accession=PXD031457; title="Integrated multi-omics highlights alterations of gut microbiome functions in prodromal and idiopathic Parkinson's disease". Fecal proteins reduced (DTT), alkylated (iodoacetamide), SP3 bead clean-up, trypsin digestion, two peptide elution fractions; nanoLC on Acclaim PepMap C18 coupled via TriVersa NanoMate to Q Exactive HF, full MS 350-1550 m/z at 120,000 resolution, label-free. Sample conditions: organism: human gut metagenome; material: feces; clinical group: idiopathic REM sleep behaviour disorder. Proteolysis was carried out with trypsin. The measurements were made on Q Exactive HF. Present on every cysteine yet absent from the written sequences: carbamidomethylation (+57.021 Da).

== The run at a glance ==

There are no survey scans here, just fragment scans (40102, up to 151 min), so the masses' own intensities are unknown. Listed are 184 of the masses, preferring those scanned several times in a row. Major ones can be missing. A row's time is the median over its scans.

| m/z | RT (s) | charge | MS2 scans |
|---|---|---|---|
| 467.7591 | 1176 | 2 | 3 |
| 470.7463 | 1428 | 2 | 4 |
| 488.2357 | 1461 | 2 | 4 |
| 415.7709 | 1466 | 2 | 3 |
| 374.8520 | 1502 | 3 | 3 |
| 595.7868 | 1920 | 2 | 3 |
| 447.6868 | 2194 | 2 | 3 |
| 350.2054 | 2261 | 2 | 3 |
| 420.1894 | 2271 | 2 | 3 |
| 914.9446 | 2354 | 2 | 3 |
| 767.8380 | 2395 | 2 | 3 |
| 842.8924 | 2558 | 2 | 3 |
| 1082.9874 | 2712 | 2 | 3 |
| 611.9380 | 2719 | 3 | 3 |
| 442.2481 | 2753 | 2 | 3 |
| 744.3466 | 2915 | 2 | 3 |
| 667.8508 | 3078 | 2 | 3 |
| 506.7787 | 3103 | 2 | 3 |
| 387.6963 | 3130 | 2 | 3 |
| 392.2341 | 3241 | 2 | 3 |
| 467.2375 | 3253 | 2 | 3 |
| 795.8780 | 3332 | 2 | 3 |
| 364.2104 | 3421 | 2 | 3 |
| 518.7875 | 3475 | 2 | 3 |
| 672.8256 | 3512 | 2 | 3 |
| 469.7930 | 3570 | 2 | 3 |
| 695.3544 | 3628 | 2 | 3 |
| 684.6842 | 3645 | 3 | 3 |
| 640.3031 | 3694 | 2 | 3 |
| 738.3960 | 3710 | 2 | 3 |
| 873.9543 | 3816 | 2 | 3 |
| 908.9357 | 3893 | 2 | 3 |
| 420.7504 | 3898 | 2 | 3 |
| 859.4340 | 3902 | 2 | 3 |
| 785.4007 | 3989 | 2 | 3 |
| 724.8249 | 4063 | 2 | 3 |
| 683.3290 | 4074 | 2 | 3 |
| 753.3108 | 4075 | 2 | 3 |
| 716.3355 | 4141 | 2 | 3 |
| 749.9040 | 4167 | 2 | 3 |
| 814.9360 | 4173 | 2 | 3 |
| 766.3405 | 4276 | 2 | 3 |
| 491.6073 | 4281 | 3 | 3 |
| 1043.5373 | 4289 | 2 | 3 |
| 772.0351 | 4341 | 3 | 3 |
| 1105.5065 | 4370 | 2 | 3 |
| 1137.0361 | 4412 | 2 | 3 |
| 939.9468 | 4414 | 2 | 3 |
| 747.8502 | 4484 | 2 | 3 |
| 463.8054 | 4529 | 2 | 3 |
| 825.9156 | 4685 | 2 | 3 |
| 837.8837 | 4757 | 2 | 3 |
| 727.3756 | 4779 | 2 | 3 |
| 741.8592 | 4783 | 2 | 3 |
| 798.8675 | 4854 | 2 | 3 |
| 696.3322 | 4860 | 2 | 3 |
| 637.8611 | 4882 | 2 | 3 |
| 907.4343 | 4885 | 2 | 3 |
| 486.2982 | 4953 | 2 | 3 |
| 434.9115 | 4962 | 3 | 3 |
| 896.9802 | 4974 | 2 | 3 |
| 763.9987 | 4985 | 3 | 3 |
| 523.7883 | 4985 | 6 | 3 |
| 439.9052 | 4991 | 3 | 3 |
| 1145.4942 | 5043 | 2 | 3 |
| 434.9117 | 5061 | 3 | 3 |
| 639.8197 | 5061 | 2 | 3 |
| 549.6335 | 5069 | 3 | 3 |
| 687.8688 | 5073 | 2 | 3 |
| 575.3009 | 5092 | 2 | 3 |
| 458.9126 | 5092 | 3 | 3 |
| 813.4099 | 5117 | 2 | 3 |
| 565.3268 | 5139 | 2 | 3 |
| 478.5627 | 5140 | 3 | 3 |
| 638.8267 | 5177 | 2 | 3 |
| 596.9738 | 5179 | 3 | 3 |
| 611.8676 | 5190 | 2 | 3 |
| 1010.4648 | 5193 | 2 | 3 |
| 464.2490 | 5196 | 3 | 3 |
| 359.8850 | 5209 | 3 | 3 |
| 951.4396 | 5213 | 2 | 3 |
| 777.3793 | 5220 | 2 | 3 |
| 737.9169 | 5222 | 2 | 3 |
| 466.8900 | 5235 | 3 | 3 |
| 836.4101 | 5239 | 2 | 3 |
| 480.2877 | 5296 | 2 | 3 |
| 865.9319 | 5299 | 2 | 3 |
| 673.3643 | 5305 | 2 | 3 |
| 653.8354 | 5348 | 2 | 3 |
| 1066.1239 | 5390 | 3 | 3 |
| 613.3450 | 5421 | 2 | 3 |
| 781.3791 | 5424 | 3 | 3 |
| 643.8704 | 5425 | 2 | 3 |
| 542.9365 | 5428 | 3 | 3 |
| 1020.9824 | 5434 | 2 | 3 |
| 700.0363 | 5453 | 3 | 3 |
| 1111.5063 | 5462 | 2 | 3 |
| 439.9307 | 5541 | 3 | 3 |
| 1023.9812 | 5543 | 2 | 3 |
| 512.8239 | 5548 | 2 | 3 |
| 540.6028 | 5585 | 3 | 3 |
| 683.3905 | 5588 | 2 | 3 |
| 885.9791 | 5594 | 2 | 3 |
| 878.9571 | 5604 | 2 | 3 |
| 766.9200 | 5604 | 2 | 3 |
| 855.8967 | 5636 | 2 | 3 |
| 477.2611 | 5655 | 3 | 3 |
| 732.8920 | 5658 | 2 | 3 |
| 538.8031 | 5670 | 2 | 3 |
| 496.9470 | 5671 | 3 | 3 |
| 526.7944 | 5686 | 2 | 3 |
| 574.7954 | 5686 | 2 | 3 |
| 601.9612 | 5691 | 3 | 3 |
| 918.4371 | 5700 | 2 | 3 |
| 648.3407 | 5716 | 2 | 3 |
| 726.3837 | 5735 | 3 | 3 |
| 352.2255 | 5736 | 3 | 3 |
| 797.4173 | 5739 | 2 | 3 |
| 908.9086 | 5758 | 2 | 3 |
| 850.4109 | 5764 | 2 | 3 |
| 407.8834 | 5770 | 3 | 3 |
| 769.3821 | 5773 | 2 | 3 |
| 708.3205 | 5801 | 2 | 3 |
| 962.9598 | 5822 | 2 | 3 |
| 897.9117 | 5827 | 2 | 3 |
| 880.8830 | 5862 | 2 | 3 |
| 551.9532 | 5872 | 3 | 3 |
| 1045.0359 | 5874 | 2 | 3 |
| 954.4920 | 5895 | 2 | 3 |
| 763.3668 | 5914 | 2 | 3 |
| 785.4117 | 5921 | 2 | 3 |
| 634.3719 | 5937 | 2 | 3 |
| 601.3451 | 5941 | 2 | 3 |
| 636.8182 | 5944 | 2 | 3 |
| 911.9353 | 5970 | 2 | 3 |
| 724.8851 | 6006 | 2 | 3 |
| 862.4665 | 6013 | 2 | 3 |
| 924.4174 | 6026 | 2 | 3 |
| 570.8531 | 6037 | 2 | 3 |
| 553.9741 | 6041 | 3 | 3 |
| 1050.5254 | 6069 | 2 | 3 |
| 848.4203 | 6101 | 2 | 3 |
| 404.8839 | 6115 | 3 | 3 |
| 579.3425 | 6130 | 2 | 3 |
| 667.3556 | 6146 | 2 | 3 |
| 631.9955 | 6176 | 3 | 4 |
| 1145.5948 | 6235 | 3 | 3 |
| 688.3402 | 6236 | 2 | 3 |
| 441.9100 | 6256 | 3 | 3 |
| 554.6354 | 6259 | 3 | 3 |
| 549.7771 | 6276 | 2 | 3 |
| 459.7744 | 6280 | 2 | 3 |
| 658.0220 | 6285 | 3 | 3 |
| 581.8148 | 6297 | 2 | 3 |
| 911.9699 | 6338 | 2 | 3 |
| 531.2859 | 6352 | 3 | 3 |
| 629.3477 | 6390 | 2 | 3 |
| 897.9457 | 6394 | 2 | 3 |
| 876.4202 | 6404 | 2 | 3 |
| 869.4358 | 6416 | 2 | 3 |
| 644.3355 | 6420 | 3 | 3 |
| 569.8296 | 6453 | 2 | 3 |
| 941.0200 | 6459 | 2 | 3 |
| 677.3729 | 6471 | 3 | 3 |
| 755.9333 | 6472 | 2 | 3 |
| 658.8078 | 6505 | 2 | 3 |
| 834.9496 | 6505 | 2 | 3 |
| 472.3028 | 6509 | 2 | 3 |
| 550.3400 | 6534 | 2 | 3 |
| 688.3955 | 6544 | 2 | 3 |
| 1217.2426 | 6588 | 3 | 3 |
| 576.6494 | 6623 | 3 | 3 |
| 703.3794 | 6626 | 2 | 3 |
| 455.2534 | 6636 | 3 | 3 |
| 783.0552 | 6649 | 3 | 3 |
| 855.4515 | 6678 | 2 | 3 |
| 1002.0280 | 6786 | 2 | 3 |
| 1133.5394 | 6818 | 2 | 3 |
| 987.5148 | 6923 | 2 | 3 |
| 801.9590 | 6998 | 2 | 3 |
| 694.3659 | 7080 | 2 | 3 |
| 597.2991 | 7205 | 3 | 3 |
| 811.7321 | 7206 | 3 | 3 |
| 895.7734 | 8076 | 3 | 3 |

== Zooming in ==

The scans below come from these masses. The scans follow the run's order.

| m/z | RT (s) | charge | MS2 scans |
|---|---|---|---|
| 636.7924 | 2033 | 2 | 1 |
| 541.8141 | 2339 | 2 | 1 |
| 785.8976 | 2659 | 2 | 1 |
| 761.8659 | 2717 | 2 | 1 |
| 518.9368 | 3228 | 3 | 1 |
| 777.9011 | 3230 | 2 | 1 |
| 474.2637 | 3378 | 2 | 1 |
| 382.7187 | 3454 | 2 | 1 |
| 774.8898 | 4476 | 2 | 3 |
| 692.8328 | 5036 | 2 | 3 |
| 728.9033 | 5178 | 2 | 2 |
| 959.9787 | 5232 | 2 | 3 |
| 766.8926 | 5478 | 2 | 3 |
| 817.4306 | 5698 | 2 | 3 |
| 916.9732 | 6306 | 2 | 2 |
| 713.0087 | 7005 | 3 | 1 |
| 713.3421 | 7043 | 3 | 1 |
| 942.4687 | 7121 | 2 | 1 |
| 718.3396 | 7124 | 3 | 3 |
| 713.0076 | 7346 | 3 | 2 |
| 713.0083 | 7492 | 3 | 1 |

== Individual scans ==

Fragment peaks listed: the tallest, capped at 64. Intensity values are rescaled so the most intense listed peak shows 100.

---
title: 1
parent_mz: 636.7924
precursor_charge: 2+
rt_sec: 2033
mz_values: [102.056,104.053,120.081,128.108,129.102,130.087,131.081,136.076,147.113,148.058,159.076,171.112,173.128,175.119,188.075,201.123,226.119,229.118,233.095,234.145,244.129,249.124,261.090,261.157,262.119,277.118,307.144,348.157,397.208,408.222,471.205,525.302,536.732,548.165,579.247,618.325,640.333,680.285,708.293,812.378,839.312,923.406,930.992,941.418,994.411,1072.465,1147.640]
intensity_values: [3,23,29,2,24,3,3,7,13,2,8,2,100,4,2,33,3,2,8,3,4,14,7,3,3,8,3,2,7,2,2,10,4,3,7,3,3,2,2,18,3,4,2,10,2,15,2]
What each peak is:
  102.06 Imm-E
  104.05 Imm-M
  129.10 y1-H2O
  130.09 y1-NH3
  136.08 Imm-Y
  147.11 y1
  173.13 a2
  201.12 b2
  233.10 internal ME-CO
  234.15 y2
  244.13 internal DK
  261.09 internal ME
  397.21 y3
  525.30 y4
  536.73 y9++
  640.33 y5
  812.38 y7
  923.41 y8-H2O
  941.42 y8
  1072.47 y9
Best candidate: SIMEGDDKYSK
Estimated confidence: 99%

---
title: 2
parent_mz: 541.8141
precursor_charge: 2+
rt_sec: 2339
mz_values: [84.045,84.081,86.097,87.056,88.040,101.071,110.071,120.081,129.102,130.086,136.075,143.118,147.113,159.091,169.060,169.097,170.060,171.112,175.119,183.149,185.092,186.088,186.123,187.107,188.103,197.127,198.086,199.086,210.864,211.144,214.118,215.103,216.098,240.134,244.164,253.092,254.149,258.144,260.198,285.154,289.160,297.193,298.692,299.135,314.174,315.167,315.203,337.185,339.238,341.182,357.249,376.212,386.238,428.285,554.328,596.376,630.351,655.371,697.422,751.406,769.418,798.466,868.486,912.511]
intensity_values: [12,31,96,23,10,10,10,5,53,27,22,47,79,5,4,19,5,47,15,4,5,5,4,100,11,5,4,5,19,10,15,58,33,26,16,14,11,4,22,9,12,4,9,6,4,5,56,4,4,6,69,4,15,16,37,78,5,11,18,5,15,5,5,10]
What each peak is:
  84.08 Imm-K-NH3
  86.10 Imm-L/I
  87.06 Imm-N
  129.10 y1-H2O
  130.09 y1-NH3
  143.12 a2
  147.11 y1
  169.10 internal PA
  171.11 b2
  183.15 internal PL-CO
  186.09 internal AN
  188.10 internal NT-CO
  198.09 internal NT-H2O
  211.14 internal PL
  216.10 internal NT
  240.13 internal PAA
  260.20 y2
  285.15 b3
  298.69 y6++
  337.19 internal PAAP
  339.24 y3-H2O
  341.18 internal TPAA
  357.25 y3
  428.29 y4
  596.38 y6
  697.42 y7
  798.47 y8
  912.51 y9
Best candidate: VANTTPAAPLK
Estimated confidence: 99%

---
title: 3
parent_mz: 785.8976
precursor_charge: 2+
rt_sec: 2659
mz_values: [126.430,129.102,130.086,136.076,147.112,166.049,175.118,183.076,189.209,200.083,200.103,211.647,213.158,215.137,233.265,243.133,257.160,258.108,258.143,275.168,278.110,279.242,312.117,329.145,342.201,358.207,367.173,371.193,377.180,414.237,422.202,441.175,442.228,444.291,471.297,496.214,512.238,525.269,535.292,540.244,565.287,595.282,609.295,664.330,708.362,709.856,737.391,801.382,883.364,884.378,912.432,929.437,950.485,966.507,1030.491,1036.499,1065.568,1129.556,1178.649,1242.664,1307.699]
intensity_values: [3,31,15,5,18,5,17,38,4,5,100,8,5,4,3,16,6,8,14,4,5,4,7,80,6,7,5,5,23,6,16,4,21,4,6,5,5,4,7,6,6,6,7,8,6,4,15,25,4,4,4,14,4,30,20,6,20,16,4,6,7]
What each peak is:
  129.10 y1-H2O
  130.09 y1-NH3
  147.11 y1
  183.08 b2-NH3
  200.10 b2
  213.16 internal LV
  215.14 internal EL-CO
  243.13 internal EL
  257.16 y2-H2O
  258.11 internal QE
  258.14 y2-NH3
  275.17 y2
  312.12 b3-NH3
  329.15 b3
  342.20 internal ELV
  358.21 y3-CH4SO
  367.17 internal TQH
  371.19 internal QEL
  422.20 y3
  442.23 b4
  496.21 internal TQHE
  535.29 y4
  565.29 y9++
  664.33 y5
  737.39 y6-CH4SO
  801.38 y6
  912.43 y7-NH3
  929.44 y7
  1030.49 y8
  1036.50 b9
  1065.57 y9-CH4SO
  1129.56 y9
  1178.65 y10-CH4SO
  1242.66 y10
Best candidate: AQELVTQHEIM(ox)QK
Estimated confidence: 99%

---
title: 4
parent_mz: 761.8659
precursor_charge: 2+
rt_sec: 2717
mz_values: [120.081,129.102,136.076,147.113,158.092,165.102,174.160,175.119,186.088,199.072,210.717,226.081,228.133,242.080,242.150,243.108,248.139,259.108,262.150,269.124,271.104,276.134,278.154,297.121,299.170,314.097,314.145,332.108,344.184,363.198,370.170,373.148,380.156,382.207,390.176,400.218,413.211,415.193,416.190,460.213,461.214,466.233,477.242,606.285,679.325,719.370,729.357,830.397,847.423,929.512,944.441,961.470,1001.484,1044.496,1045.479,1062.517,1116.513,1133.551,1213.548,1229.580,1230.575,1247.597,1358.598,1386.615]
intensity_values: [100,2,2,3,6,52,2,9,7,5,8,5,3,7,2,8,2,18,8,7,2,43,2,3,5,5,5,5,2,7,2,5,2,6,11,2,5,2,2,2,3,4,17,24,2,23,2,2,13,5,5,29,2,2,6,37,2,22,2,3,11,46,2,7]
What each peak is:
  120.08 Imm-F
  158.09 y1-NH3
  175.12 y1
  186.09 internal NA
  242.15 internal QL
  243.11 internal QN
  248.14 a2
  259.11 b2-NH3
  262.15 y2
  276.13 b2
  314.15 internal QNA
  363.20 y3
  373.15 b3-NH3
  390.18 b3
  415.19 internal QNAT
  460.21 y4-NH3
  461.21 b4
  477.24 y4
  606.29 y5
  679.33 y12-H2O++
  719.37 y6
  830.40 y7-NH3
  847.42 y7
  944.44 y8-NH3
  961.47 y8
  1044.50 y9-H2O
  1045.48 y9-NH3
  1062.52 y9
  1133.55 y10
  1229.58 y11-H2O
  1230.58 y11-NH3
  1247.60 y11
Best candidate: FQNATNQLENTSR
Estimated confidence: 99%

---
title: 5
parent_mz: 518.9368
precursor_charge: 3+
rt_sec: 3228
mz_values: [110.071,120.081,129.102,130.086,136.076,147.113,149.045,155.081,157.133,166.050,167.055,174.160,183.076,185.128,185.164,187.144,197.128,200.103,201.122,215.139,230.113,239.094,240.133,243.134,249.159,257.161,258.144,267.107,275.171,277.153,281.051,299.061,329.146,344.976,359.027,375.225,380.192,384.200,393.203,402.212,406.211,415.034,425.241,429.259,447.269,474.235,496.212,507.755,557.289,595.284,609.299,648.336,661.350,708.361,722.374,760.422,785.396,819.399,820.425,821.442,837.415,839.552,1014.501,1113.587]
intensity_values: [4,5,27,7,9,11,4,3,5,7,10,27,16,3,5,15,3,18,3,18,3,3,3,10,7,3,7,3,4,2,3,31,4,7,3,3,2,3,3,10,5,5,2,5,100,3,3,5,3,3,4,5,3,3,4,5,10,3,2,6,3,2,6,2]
Relative to scan 3, the neutral mass is about 15.99 Da lighter. Recurring here: scan 3's b2, b3, y1 and y2. Moved by the same mass, divided by the ion's charge: that scan's y3 to 406.21, y5 to 648.34, y6 to 785.40, y8 to 1014.50, y9++ to 557.29.
What each peak is:
  110.07 Imm-H
  129.10 y1-H2O
  130.09 y1-NH3
  147.11 y1
  183.08 b2-NH3
  200.10 b2
  257.16 y2-H2O
  258.14 y2-NH3
  275.17 y2
  329.15 b3
  380.19 internal HEI
  384.20 y6-H2O++
  393.20 y6++
  406.21 y3
  496.21 internal TQHE
  507.76 y8++
  557.29 y9++
  648.34 y5
  785.40 y6
  1014.50 y8
Best candidate: AQELVTQHEIMQK
Estimated confidence: 99%

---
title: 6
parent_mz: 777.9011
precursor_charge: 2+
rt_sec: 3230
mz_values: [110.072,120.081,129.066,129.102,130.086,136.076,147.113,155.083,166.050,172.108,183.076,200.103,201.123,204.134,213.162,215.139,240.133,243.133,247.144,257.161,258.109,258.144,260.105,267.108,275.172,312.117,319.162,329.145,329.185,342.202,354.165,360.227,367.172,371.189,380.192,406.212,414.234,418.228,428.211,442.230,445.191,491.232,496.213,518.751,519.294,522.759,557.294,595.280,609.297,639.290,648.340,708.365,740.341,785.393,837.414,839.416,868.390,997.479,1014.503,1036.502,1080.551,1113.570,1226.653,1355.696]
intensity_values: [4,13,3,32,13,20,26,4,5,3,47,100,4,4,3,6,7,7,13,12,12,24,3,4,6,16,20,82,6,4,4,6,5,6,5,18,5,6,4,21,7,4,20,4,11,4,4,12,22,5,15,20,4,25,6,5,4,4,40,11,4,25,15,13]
The same neutral mass as scan 5, in a different charge state and at about the same time. Recurring here: scan 5's b3, y1, y2, y3, y5, y6, y8 and y9++.
What each peak is:
  110.07 Imm-H
  129.10 y1-H2O
  130.09 y1-NH3
  147.11 y1
  172.11 a2
  183.08 b2-NH3
  200.10 b2
  201.12 internal VT
  215.14 internal EL-CO
  243.13 internal EL
  257.16 y2-H2O
  258.11 internal QE
  258.14 y2-NH3
  260.11 internal MQ
  267.11 internal HE
  275.17 y2
  312.12 b3-NH3
  329.15 b3
  342.20 internal ELV
  367.17 internal TQH
  371.19 internal QEL
  380.19 internal HEI
  406.21 y3
  414.23 a4
  442.23 b4
  496.21 internal TQHE
  518.75 b9++
  519.29 y4
  557.29 y9++
  648.34 y5
  785.39 y6
  997.48 y8-NH3
  1014.50 y8
  1036.50 b9
  1113.57 y9
  1226.65 y10
  1355.70 y11
Best candidate: AQELVTQHEIMQK
Estimated confidence: 99%

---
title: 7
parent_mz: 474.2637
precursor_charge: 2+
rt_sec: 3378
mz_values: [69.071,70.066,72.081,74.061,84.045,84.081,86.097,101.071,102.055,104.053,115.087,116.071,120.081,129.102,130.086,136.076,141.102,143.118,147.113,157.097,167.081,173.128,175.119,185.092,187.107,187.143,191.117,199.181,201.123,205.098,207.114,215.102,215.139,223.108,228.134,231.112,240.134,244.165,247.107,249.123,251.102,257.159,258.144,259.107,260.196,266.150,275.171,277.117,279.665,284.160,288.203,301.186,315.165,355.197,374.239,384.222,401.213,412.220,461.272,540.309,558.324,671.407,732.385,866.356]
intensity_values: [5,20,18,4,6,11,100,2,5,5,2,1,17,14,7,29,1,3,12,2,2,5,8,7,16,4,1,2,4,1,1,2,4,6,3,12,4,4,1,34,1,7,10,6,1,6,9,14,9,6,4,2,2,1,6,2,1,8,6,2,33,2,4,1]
What each peak is:
  70.07 Imm-P
  72.08 Imm-V
  84.05 Imm-E-H2O
  84.08 Imm-K-NH3
  86.10 Imm-L/I
  101.07 Imm-Q
  102.06 a1
  120.08 Imm-F
  129.10 y1-H2O
  130.09 y1-NH3
  147.11 y1
  157.10 internal PS-CO
  167.08 internal PS-H2O
  185.09 internal PS
  187.11 internal SV
  228.13 internal VQ
  249.12 a2
  257.16 y2-H2O
  258.14 y2-NH3
  259.11 b2-H2O
  266.15 internal PSV-H2O
  275.17 y2
  277.12 b2
  279.67 y5++
  284.16 internal PSV
  315.17 internal SVQ
  374.24 y3
  412.22 internal PSVQ
  461.27 y4
  540.31 y5-H2O
  558.32 y5
  671.41 y6
Best candidate: EFIPSVQK
Estimated confidence: 95%

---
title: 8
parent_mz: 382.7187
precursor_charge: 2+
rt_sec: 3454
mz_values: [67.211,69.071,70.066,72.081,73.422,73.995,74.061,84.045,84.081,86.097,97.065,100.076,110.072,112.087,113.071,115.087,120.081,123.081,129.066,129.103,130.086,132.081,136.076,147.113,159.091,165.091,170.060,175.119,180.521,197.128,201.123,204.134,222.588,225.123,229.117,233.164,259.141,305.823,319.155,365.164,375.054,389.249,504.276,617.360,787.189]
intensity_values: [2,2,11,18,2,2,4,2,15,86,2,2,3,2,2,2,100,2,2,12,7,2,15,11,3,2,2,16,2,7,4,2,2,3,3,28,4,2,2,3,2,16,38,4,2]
What each peak is:
  84.08 Imm-K-NH3
  86.10 Imm-L/I
  120.08 Imm-F
  129.10 y1-H2O
  130.09 y1-NH3
  147.11 y1
  201.12 internal ID-CO
  204.13 y2
  229.12 internal ID
  233.16 a2
  389.25 y4
  504.28 b4
  617.36 y6
Best candidate: FIDKGGK
Estimated confidence: 95%

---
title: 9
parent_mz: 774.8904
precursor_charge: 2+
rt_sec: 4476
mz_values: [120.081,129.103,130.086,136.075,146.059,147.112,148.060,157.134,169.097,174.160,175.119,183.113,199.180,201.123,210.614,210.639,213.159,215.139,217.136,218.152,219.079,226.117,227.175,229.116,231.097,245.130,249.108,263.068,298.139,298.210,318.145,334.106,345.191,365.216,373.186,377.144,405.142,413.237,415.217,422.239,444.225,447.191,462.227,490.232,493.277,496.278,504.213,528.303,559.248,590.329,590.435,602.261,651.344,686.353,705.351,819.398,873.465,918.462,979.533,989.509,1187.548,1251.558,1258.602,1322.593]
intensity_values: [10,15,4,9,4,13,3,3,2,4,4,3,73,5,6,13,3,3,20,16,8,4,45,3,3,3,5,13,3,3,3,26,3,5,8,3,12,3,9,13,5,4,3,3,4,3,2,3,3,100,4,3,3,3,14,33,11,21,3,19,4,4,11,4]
What each peak is:
  120.08 Imm-F
  129.10 y1-H2O
  130.09 y1-NH3
  147.11 y1
  169.10 internal PA
  199.18 a2
  201.12 y2-NH3
  218.15 y2
  219.08 internal M(ox)A
  226.12 internal PAG
  227.18 b2
  263.07 internal DM(ox)
  298.21 b3
  318.15 internal M(ox)AV
  334.11 internal ADM(ox)
  365.22 y3
  373.19 internal PAGF
  405.14 internal ADM(ox)A
  413.24 b4
  422.24 y4
  444.23 internal PAGFA
  447.19 internal LADM(ox)
  493.28 y5
  496.28 b5-CH4SO
  590.33 y6
  705.35 y7
  819.40 y8
  918.46 y9
  989.51 y10
  1251.56 y12
  1258.60 y13-CH4SO
  1322.59 y13
Best candidate: ILADM(ox)AVNDPAGFAK
Estimated confidence: 99%

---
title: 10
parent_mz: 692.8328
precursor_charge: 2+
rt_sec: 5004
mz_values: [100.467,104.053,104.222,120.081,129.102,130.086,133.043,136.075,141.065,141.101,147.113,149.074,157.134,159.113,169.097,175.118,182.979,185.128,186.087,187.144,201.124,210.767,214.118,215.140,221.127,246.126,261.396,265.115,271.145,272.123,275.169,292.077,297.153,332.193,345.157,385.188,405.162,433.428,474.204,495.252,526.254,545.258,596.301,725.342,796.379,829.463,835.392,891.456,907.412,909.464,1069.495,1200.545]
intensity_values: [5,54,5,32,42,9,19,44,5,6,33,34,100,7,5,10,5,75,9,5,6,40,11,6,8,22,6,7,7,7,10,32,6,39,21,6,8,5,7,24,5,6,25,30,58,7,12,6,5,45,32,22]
What each peak is:
  104.05 Imm-M
  129.10 y1-H2O
  130.09 y1-NH3
  133.04 Imm-C(cam)
  136.08 Imm-Y
  147.11 y1
  157.13 a2
  185.13 b2
  186.09 internal GQ
  265.12 internal TY
  275.17 y2
  292.08 internal MC
  332.19 y3
  345.16 internal CLA
  405.16 internal LMC
  495.25 y4
  596.30 y5
  725.34 y6
  796.38 y7
  891.46 y8-H2O
  909.46 y8
  1069.50 y9
  1200.55 y10
Best candidate: ALMCLAETYGQK
Estimated confidence: 99%

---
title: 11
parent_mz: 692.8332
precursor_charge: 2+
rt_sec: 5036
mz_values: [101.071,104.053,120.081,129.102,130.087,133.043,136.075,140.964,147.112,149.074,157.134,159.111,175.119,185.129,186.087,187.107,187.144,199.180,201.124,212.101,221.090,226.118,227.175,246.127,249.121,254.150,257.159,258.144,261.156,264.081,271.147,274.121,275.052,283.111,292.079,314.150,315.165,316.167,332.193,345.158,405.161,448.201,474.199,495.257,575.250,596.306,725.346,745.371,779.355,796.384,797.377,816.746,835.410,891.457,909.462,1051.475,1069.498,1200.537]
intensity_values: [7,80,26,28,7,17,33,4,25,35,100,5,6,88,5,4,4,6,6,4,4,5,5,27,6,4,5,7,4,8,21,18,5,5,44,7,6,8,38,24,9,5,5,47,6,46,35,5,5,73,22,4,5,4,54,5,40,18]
Same precursor as scan 10. Recurring here: that scan's y3, y4, y5, y6, y7, y8, y9 and y10.
What each peak is:
  101.07 Imm-Q
  104.05 Imm-M
  129.10 y1-H2O
  130.09 y1-NH3
  133.04 Imm-C(cam)
  136.08 Imm-Y
  147.11 y1
  157.13 a2
  185.13 b2
  186.09 internal GQ
  221.09 internal YG
  246.13 internal CL-CO
  257.16 y2-H2O
  258.14 y2-NH3
  274.12 internal CL
  292.08 internal MC
  315.17 y3-NH3
  316.17 b3
  332.19 y3
  345.16 internal CLA
  405.16 internal LMC
  474.20 internal CLAE
  495.26 y4
  596.31 y5
  725.35 y6
  779.36 y7-NH3
  796.38 y7
  891.46 y8-H2O
  909.46 y8
  1069.50 y9
  1200.54 y10
Best candidate: ALMCLAETYGQK
Estimated confidence: 99%

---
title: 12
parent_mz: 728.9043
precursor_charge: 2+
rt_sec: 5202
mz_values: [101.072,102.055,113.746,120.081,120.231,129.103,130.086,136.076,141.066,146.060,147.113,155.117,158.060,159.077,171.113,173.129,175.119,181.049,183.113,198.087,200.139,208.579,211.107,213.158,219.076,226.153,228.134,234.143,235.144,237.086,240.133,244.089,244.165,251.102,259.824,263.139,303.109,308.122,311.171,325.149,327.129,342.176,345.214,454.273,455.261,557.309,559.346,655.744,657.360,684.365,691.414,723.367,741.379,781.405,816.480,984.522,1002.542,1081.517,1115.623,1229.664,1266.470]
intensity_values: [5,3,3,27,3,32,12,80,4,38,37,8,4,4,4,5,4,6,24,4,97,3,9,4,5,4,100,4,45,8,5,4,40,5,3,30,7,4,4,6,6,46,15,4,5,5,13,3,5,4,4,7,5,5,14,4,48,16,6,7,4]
What each peak is:
  102.06 Imm-E
  129.10 y1-H2O
  130.09 y1-NH3
  141.07 internal GT-H2O
  147.11 y1
  159.08 internal GT
  171.11 internal IG
  200.14 a2
  211.11 b2-NH3
  226.15 y2-H2O
  228.13 b2
  244.17 y2
  325.15 b3-NH3
  342.18 b3
  345.21 y3
  455.26 b4
  559.35 y5
  816.48 y8
  984.52 y10-H2O
  1002.54 y10
  1115.62 y11
  1229.66 y12
Best candidate: NLNIGEGTVTLTPK
Estimated confidence: 99%

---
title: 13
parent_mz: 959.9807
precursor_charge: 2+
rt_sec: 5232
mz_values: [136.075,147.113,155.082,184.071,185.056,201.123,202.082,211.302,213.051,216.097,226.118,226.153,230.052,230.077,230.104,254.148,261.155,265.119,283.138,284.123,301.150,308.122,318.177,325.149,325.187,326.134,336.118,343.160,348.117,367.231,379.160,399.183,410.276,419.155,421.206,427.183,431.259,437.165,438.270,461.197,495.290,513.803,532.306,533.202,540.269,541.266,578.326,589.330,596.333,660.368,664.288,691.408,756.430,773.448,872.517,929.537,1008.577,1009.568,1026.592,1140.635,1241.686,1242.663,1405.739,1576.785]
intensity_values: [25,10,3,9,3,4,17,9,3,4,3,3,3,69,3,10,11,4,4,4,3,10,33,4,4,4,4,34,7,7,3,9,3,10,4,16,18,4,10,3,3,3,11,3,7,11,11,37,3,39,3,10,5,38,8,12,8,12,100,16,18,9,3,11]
What each peak is: none
Best candidate: no peptide assigned

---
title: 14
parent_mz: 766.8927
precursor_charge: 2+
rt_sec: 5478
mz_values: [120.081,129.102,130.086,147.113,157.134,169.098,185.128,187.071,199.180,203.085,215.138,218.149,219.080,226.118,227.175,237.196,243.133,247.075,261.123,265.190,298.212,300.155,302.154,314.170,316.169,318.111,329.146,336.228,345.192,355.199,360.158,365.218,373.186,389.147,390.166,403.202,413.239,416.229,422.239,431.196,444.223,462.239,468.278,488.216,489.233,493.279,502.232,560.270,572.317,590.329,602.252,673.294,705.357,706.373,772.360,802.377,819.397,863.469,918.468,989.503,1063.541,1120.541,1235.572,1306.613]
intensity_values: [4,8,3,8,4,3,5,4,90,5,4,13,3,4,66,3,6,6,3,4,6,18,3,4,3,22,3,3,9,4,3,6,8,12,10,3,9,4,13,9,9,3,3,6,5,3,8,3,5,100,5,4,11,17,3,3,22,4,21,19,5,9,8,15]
Against scan 9, the neutral mass is about 16.00 Da lighter. Shared peaks include that scan's y3, y4, y5, y6, y7, y8, y9 and y10. Shifted by that mass: that scan's y12 to 1235.57, y13 to 1306.61.
What each peak is:
  120.08 Imm-F
  129.10 y1-H2O
  130.09 y1-NH3
  147.11 y1
  157.13 internal LA-CO
  169.10 internal PA
  185.13 internal LA
  187.07 internal AD
  199.18 a2
  203.09 internal MA
  218.15 y2
  219.08 internal DM-CO
  226.12 internal PAG
  227.18 b2
  247.08 internal DM
  298.21 b3
  300.16 internal LAD
  302.15 internal MAV
  318.11 internal ADM
  329.15 internal VND
  365.22 y3
  373.19 internal PAGF
  389.15 internal ADMA
  413.24 b4
  422.24 y4
  431.20 internal LADM
  444.22 internal PAGFA
  493.28 y5
  590.33 y6
  705.36 y7
  802.38 y8-NH3
  819.40 y8
  918.47 y9
  989.50 y10
  1120.54 y11
  1235.57 y12
  1306.61 y13
Best candidate: ILADMAVNDPAGFAK
Estimated confidence: 99%

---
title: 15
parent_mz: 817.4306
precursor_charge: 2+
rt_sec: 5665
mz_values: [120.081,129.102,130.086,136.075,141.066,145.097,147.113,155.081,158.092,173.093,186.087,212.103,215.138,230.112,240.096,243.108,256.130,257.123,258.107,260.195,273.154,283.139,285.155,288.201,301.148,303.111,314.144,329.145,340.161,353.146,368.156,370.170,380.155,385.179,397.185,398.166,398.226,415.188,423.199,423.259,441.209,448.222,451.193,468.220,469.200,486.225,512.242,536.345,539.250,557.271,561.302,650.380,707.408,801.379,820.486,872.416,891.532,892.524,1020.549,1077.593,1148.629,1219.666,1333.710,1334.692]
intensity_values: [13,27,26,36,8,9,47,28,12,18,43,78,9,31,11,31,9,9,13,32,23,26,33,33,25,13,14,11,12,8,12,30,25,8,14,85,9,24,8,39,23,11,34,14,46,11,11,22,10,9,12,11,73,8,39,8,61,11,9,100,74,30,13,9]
What each peak is:
  129.10 y1-H2O
  130.09 y1-NH3
  136.08 Imm-Y
  145.10 a2
  147.11 y1
  155.08 b2-H2O
  158.09 internal AN-CO
  173.09 b2
  186.09 internal AN
  212.10 b3-H2O
  230.11 b3
  240.10 internal AGE-H2O
  243.11 internal GAN
  257.12 internal ANA
  258.11 internal AGE
  260.20 y2
  273.15 a4
  283.14 b4-H2O
  285.16 internal LGN
  301.15 b4
  314.14 internal GANA
  329.15 internal AAGE
  397.19 b5-H2O
  398.17 b5-NH3
  415.19 b5
  423.26 y3
  448.22 internal GNLY
  468.22 b6-H2O
  469.20 b6-NH3
  486.23 b6
  536.35 y4
  539.25 b7-H2O
  557.27 b7
  650.38 y5
  707.41 y6
  820.49 y7
  891.53 y8
  1077.59 y10
  1148.63 y11
  1219.67 y12
  1333.71 y13
Best candidate: ATGANAAGEALGNLYIK
Estimated confidence: 99%

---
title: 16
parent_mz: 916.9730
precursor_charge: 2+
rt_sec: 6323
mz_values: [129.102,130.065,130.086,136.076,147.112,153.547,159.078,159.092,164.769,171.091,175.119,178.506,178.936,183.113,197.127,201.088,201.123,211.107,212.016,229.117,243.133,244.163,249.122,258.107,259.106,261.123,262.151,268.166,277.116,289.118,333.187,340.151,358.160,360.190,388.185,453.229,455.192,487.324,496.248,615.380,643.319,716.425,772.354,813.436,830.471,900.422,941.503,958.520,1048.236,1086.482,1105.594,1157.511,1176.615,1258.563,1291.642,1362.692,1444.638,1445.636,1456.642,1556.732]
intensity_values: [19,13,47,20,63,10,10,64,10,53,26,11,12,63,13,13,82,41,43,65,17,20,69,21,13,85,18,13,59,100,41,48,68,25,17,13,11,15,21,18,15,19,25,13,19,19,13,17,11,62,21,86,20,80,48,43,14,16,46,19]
What each peak is:
  129.10 y1-H2O
  130.09 y1-NH3
  147.11 y1
  201.12 a2
  211.11 b2-H2O
  229.12 b2
  243.13 internal EL
  258.11 internal ADA
  340.15 b3-H2O
  358.16 b3
  453.23 b4-H2O
  487.32 y4
  615.38 y6
  716.43 y7
  813.44 y8-NH3
  830.47 y8
  941.50 y9-NH3
  958.52 y9
  1105.59 y10
  1176.62 y11
  1258.56 b12-NH3
  1291.64 y12
  1362.69 y13
  1456.64 b14-H2O
Best candidate: EVELADAFQNTGAQLVK
Estimated confidence: 99%

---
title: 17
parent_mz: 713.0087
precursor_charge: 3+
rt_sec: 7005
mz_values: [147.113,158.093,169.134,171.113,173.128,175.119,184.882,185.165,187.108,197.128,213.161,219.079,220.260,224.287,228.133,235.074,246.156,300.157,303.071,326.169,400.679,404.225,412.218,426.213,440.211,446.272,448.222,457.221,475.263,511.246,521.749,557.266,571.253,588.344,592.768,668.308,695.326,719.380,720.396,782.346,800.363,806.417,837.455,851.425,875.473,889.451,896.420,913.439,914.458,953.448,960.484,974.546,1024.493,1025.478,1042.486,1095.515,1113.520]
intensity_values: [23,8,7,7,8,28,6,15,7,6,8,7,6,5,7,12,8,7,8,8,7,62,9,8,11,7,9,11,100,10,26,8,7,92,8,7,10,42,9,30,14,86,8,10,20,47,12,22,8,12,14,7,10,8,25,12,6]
What each peak is:
  158.09 y1-NH3
  175.12 y1
  219.08 internal AM(ox)
  228.13 internal LN
  235.07 internal M(ox)S
  246.16 y2
  326.17 internal PDL
  404.23 y4
  440.21 internal PDLN
  475.26 y5
  511.25 internal PDLNA
  571.25 b5
  588.34 y6
  695.33 b7-H2O
  719.38 y7
  782.35 b8-H2O
  800.36 b8
  806.42 y8
  889.45 y9-CH4SO
  896.42 b9-NH3
  913.44 b9
  953.45 y9
  1024.49 y10
  1042.49 b10
  1095.52 y11
  1113.52 b11
Best candidate: MPDLNAASLEAAM(ox)SMIAGTAR
Estimated confidence: 98%

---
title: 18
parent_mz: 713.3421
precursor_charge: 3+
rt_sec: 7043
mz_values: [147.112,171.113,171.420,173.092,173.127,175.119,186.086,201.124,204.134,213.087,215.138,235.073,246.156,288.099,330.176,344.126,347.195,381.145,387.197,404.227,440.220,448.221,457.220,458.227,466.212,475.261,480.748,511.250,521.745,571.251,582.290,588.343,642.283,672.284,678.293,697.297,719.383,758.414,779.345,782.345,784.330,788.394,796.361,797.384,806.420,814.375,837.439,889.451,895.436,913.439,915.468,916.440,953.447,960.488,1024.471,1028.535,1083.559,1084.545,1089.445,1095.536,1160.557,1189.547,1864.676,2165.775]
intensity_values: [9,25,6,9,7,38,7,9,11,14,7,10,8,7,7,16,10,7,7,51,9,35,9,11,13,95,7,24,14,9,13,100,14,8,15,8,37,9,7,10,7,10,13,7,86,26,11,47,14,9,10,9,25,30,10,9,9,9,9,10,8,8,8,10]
What each peak is:
  173.09 internal TA
  173.13 internal SL-CO
  175.12 y1
  186.09 internal NA
  201.12 internal SL
  213.09 internal PD
  235.07 internal M(ox)S
  246.16 y2
  330.18 y3-NH3
  344.13 b3
  387.20 y4-NH3
  404.23 y4
  458.23 y5-NH3
  475.26 y5
  511.25 internal PDLNA
  571.25 b5
  582.29 internal PDLNAA
  588.34 y6
  642.28 b6
  719.38 y7
  782.35 b8-H2O
  788.39 y8-H2O
  806.42 y8
  889.45 y9-CH4SO
  895.44 b9-H2O
  913.44 b9
  953.45 y9
  960.49 y10-CH4SO
  1024.47 b10-H2O
  1095.54 y11
Best candidate: MPDLNAASLEAAM(ox)SMIAGTAR at M+1
Estimated confidence: 98%

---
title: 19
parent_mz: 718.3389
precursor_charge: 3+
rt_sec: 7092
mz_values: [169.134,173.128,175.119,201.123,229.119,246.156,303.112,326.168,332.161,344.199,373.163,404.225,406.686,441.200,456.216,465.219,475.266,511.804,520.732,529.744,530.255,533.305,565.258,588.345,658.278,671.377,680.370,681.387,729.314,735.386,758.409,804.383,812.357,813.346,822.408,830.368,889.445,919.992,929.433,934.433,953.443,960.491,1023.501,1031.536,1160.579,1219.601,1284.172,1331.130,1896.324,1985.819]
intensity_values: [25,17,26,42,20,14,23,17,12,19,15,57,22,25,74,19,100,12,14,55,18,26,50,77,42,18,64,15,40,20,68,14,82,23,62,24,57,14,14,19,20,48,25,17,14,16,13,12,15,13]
Compared with scan 17, this peptide measures about 15.99 Da heavier. Recurring here: scan 17's y1, y2, y4, y5, y6 and y9. Shifted by that mass: that scan's b9 to 929.43, y7 to 735.39, y8 to 822.41.
What each peak is:
  175.12 y1
  246.16 y2
  326.17 internal PDL
  332.16 internal M(ox)IA
  404.23 y4
  475.27 y5
  588.35 y6
  658.28 b6
  671.38 y7-CH4SO
  729.31 b7
  735.39 y7
  758.41 y8-CH4SO
  822.41 y8
  929.43 b9
  953.44 y9
  960.49 y10-CH4SO
Best candidate: M(ox)PDLNAASLEAAMSM(ox)IAGTAR
Estimated confidence: 99%

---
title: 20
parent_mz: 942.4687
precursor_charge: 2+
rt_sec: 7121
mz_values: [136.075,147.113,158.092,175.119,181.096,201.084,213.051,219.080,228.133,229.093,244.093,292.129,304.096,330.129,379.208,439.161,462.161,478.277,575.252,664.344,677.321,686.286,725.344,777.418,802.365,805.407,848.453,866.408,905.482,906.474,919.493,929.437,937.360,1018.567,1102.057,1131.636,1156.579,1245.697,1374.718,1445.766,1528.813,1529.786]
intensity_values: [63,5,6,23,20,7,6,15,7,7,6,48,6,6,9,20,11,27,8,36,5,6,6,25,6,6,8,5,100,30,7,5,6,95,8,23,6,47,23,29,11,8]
What each peak is:
  136.08 Imm-Y
  158.09 y1-NH3
  175.12 y1
  201.08 internal AE
  219.08 internal M(ox)A
  228.13 internal NI
  244.09 internal EN
  292.13 b2
  379.21 y3
  439.16 b3
  462.16 internal M(ox)AEN
  478.28 y4
  664.34 y6
  777.42 y7
  802.37 b7-CH4SO
  848.45 y8
  905.48 y9
  1018.57 y10
  1131.64 y11
  1245.70 y12
  1374.72 y13
  1445.77 y14
  1528.81 y15-CH4SO
Best candidate: YQM(ox)AENILGALGEVGFR
Estimated confidence: 99%

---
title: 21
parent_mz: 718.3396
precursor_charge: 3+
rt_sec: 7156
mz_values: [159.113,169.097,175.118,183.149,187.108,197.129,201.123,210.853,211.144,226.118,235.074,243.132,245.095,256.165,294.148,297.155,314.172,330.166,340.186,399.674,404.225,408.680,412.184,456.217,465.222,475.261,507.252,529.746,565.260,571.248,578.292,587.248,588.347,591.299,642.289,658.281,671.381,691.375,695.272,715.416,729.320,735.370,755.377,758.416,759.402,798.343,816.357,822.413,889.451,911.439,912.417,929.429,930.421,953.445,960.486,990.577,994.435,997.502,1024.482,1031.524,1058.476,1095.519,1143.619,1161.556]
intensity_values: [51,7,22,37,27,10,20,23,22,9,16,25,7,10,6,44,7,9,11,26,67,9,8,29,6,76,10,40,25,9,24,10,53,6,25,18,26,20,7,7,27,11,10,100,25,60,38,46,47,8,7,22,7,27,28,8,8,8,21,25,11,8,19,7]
Same precursor as scan 19. Recurring here: that scan's b9, y1, y4, y5, y6, y7, y8 and y9.
What each peak is:
  175.12 y1
  245.10 b2
  314.17 internal LEA
  330.17 internal SLE
  404.23 y4
  475.26 y5
  587.25 b5
  588.35 y6
  658.28 b6
  671.38 y7-CH4SO
  729.32 b7
  735.37 y7
  758.42 y8-CH4SO
  798.34 b8-H2O
  816.36 b8
  822.41 y8
  889.45 y9-CH4SO
  911.44 b9-H2O
  912.42 b9-NH3
  929.43 b9
  953.45 y9
  960.49 y10-CH4SO
  1024.48 y10
  1031.52 y11-CH4SO
  1058.48 b10
  1095.52 y11
Best candidate: M(ox)PDLNAASLEAAMSM(ox)IAGTAR
Estimated confidence: 95%

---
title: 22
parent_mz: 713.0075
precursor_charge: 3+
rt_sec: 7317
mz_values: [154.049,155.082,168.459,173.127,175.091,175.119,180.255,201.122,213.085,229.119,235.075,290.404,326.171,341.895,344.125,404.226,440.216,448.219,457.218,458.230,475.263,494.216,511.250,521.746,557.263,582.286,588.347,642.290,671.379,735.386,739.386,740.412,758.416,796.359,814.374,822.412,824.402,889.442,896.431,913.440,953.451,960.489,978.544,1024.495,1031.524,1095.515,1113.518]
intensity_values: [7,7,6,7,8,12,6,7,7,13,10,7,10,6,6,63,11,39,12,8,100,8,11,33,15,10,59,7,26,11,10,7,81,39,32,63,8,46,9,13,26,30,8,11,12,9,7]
The same precursor as scan 17, but 5 min later. A modification may sit on another residue here, which would move the fragments between the two sites. Shared peaks include scan 17's b11, y1, y4, y5, y6, y9, y10 and y11.
What each peak is:
  173.13 internal SL-CO
  175.12 y1
  201.12 internal SL
  213.09 internal PD
  229.12 internal DL
  235.08 internal SM(ox)
  326.17 internal PDL
  344.13 b3
  404.23 y4
  440.22 internal PDLN
  457.22 b4
  458.23 y5-NH3
  475.26 y5
  511.25 internal PDLNA
  582.29 internal PDLNAA
  588.35 y6
  642.29 b6
  671.38 y7-CH4SO
  735.39 y7
  758.42 y8-CH4SO
  822.41 y8
  896.43 b9-NH3
  913.44 b9
  953.45 y9
  960.49 y10-CH4SO
  1024.50 y10
  1031.52 y11-CH4SO
  1095.52 y11
  1113.52 b11
Best candidate: MPDLNAASLEAAMSM(ox)IAGTAR
Estimated confidence: 99%

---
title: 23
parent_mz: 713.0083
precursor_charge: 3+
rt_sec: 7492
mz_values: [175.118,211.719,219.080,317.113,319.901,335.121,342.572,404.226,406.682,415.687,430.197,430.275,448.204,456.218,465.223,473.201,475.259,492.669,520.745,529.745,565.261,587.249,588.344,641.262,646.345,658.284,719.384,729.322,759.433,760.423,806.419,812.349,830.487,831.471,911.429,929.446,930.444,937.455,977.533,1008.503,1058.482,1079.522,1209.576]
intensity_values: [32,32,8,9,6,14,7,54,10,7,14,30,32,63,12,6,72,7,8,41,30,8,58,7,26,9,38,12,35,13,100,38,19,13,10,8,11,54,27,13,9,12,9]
The same precursor as scan 17, but 8 min later. A modification may sit on another residue here, which would move the fragments between the two sites. The peaks in common include that scan's y1, y4, y5, y6, y7 and y8.
What each peak is:
  175.12 y1
  219.08 internal MS
  404.23 y4
  473.20 b4
  475.26 y5
  587.25 b5
  588.34 y6
  641.26 b6-NH3
  658.28 b6
  719.38 y7
  729.32 b7
  806.42 y8
  911.43 b9-H2O
  929.45 b9
  937.46 y9
  1008.50 y10
  1058.48 b10
  1079.52 y11
Best candidate: M(ox)PDLNAASLEAAMSMIAGTAR
Estimated confidence: 99%

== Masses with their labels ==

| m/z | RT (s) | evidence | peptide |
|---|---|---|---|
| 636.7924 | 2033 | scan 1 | SIMEGDDKYSK |
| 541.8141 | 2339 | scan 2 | VANTTPAAPLK |
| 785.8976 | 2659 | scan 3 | AQELVTQHEIM(ox)QK |
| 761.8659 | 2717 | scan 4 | FQNATNQLENTSR |
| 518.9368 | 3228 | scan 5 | AQELVTQHEIMQK |
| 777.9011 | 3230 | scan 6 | AQELVTQHEIMQK |
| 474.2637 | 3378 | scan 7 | EFIPSVQK |
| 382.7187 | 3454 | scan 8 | FIDKGGK |
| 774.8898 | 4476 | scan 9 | ILADM(ox)AVNDPAGFAK |
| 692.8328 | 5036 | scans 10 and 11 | ALMCLAETYGQK |
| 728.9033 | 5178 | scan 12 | NLNIGEGTVTLTPK |
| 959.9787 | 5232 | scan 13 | not assigned |
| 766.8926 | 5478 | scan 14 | ILADMAVNDPAGFAK |
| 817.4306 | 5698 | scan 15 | ATGANAAGEALGNLYIK |
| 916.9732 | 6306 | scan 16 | EVELADAFQNTGAQLVK |
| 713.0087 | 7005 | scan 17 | MPDLNAASLEAAM(ox)SMIAGTAR |
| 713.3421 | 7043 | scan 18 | MPDLNAASLEAAM(ox)SMIAGTAR at M+1 |
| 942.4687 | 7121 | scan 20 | YQM(ox)AENILGALGEVGFR |
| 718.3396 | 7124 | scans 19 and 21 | M(ox)PDLNAASLEAAMSM(ox)IAGTAR |
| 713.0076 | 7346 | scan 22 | MPDLNAASLEAAMSM(ox)IAGTAR |
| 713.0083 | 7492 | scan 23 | M(ox)PDLNAASLEAAMSMIAGTAR |